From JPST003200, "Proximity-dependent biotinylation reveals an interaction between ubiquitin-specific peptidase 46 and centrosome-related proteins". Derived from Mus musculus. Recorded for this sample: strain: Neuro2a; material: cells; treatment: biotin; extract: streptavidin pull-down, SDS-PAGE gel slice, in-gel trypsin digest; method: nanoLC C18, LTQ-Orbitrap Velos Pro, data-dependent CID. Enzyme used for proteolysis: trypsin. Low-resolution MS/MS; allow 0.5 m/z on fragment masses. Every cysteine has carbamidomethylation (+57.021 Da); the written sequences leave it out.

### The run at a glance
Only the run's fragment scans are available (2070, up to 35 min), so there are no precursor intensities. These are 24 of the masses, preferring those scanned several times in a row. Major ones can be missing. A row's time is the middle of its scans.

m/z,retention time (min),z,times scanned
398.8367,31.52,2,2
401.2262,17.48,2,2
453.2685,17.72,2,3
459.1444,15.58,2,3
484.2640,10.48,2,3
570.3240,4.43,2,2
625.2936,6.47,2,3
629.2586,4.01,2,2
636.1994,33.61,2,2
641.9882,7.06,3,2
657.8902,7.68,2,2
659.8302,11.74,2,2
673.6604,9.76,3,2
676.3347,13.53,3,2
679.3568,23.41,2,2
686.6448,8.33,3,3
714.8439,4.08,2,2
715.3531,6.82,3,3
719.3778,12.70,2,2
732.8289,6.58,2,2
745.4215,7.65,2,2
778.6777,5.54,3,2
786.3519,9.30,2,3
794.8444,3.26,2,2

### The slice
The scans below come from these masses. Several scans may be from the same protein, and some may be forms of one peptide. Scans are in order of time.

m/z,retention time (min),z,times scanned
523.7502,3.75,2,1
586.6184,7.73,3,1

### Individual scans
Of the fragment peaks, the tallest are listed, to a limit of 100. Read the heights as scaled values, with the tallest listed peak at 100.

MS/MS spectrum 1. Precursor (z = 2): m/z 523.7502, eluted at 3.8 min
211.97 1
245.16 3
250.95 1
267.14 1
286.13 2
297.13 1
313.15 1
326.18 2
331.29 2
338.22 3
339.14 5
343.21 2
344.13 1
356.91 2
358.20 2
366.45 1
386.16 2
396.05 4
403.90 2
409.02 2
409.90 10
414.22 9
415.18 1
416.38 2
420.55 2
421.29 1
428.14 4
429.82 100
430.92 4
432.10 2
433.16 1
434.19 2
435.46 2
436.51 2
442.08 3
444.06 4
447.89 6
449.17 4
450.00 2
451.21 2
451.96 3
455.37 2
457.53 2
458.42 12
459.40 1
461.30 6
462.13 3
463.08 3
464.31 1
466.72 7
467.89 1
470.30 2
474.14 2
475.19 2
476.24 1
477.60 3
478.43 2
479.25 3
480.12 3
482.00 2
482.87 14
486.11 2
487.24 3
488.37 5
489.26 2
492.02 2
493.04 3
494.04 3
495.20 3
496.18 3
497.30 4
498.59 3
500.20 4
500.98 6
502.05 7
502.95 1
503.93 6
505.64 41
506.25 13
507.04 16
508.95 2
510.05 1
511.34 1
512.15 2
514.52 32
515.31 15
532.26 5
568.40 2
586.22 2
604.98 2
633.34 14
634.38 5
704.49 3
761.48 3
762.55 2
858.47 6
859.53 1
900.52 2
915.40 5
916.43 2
Interpreted peaks:
  461.30 y5
  532.26 y6 +A
  633.34 y7 +T
  704.49 y8 +A
  761.48 y9 +G
  858.47 y10 +P
  429.82 y10(2+)
  915.40 y11 +G
  458.42 y11(2+)
  286.13 b3 +MGP
  414.22 b5 +GA
  586.22 b7 +TA
  497.30 b6-H2O
  487.24 a6
  514.52 prec-H2O(2+)
  415.18 b5 13C
  634.38 y7 13C
  762.55 y9 13C
  859.53 y10 13C
  916.43 y11 13C
Interpretation: MGPGATAGGAEK
Confidence in the match: high
Protein: Ras-related protein Rab-1A (Rab1a, P62821)

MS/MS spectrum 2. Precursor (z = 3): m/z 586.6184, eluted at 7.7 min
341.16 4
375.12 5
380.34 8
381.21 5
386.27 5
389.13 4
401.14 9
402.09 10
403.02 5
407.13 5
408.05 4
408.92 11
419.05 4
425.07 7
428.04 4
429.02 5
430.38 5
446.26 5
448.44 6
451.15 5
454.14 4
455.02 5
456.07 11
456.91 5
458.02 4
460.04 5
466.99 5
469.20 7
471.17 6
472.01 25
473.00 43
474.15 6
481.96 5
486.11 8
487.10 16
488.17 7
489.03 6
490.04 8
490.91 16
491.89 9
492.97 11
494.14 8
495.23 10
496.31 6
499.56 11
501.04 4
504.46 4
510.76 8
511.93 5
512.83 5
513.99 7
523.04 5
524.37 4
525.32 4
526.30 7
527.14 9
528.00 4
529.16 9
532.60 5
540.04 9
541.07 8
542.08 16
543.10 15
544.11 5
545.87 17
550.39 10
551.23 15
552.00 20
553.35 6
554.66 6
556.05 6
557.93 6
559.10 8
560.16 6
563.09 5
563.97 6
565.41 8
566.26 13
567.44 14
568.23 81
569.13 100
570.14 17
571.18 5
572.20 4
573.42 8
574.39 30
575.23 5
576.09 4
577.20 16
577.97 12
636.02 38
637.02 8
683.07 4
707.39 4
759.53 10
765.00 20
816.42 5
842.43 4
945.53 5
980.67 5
Interpreted peaks:
  446.26 y4
  759.53 y7 +PSE
  380.34 y7(2+)
  816.42 y8 +G
  408.92 y8(2+)
  636.02 y12(2+)
  386.27 b4
  487.10 b5 +T
  842.43 b8 +PEE
  566.26 b6-H2O
  490.91 b10-H2O(2+)
  488.17 b5 13C
Interpretation: ADAQTPEEVGPSEASLR picked at isotope +1
Confidence in the match: medium
Protein: Vacuolar ATPase assembly protein VMA22 (Vma22, Q8VE99), if the peptide is right

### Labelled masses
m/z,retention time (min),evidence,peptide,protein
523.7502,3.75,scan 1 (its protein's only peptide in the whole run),MGPGATAGGAEK,Rab1a (rests on one peptide)
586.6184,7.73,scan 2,ADAQTPEEVGPSEASLR picked at isotope +1 (uncertain),"Vma22, if the peptide is right"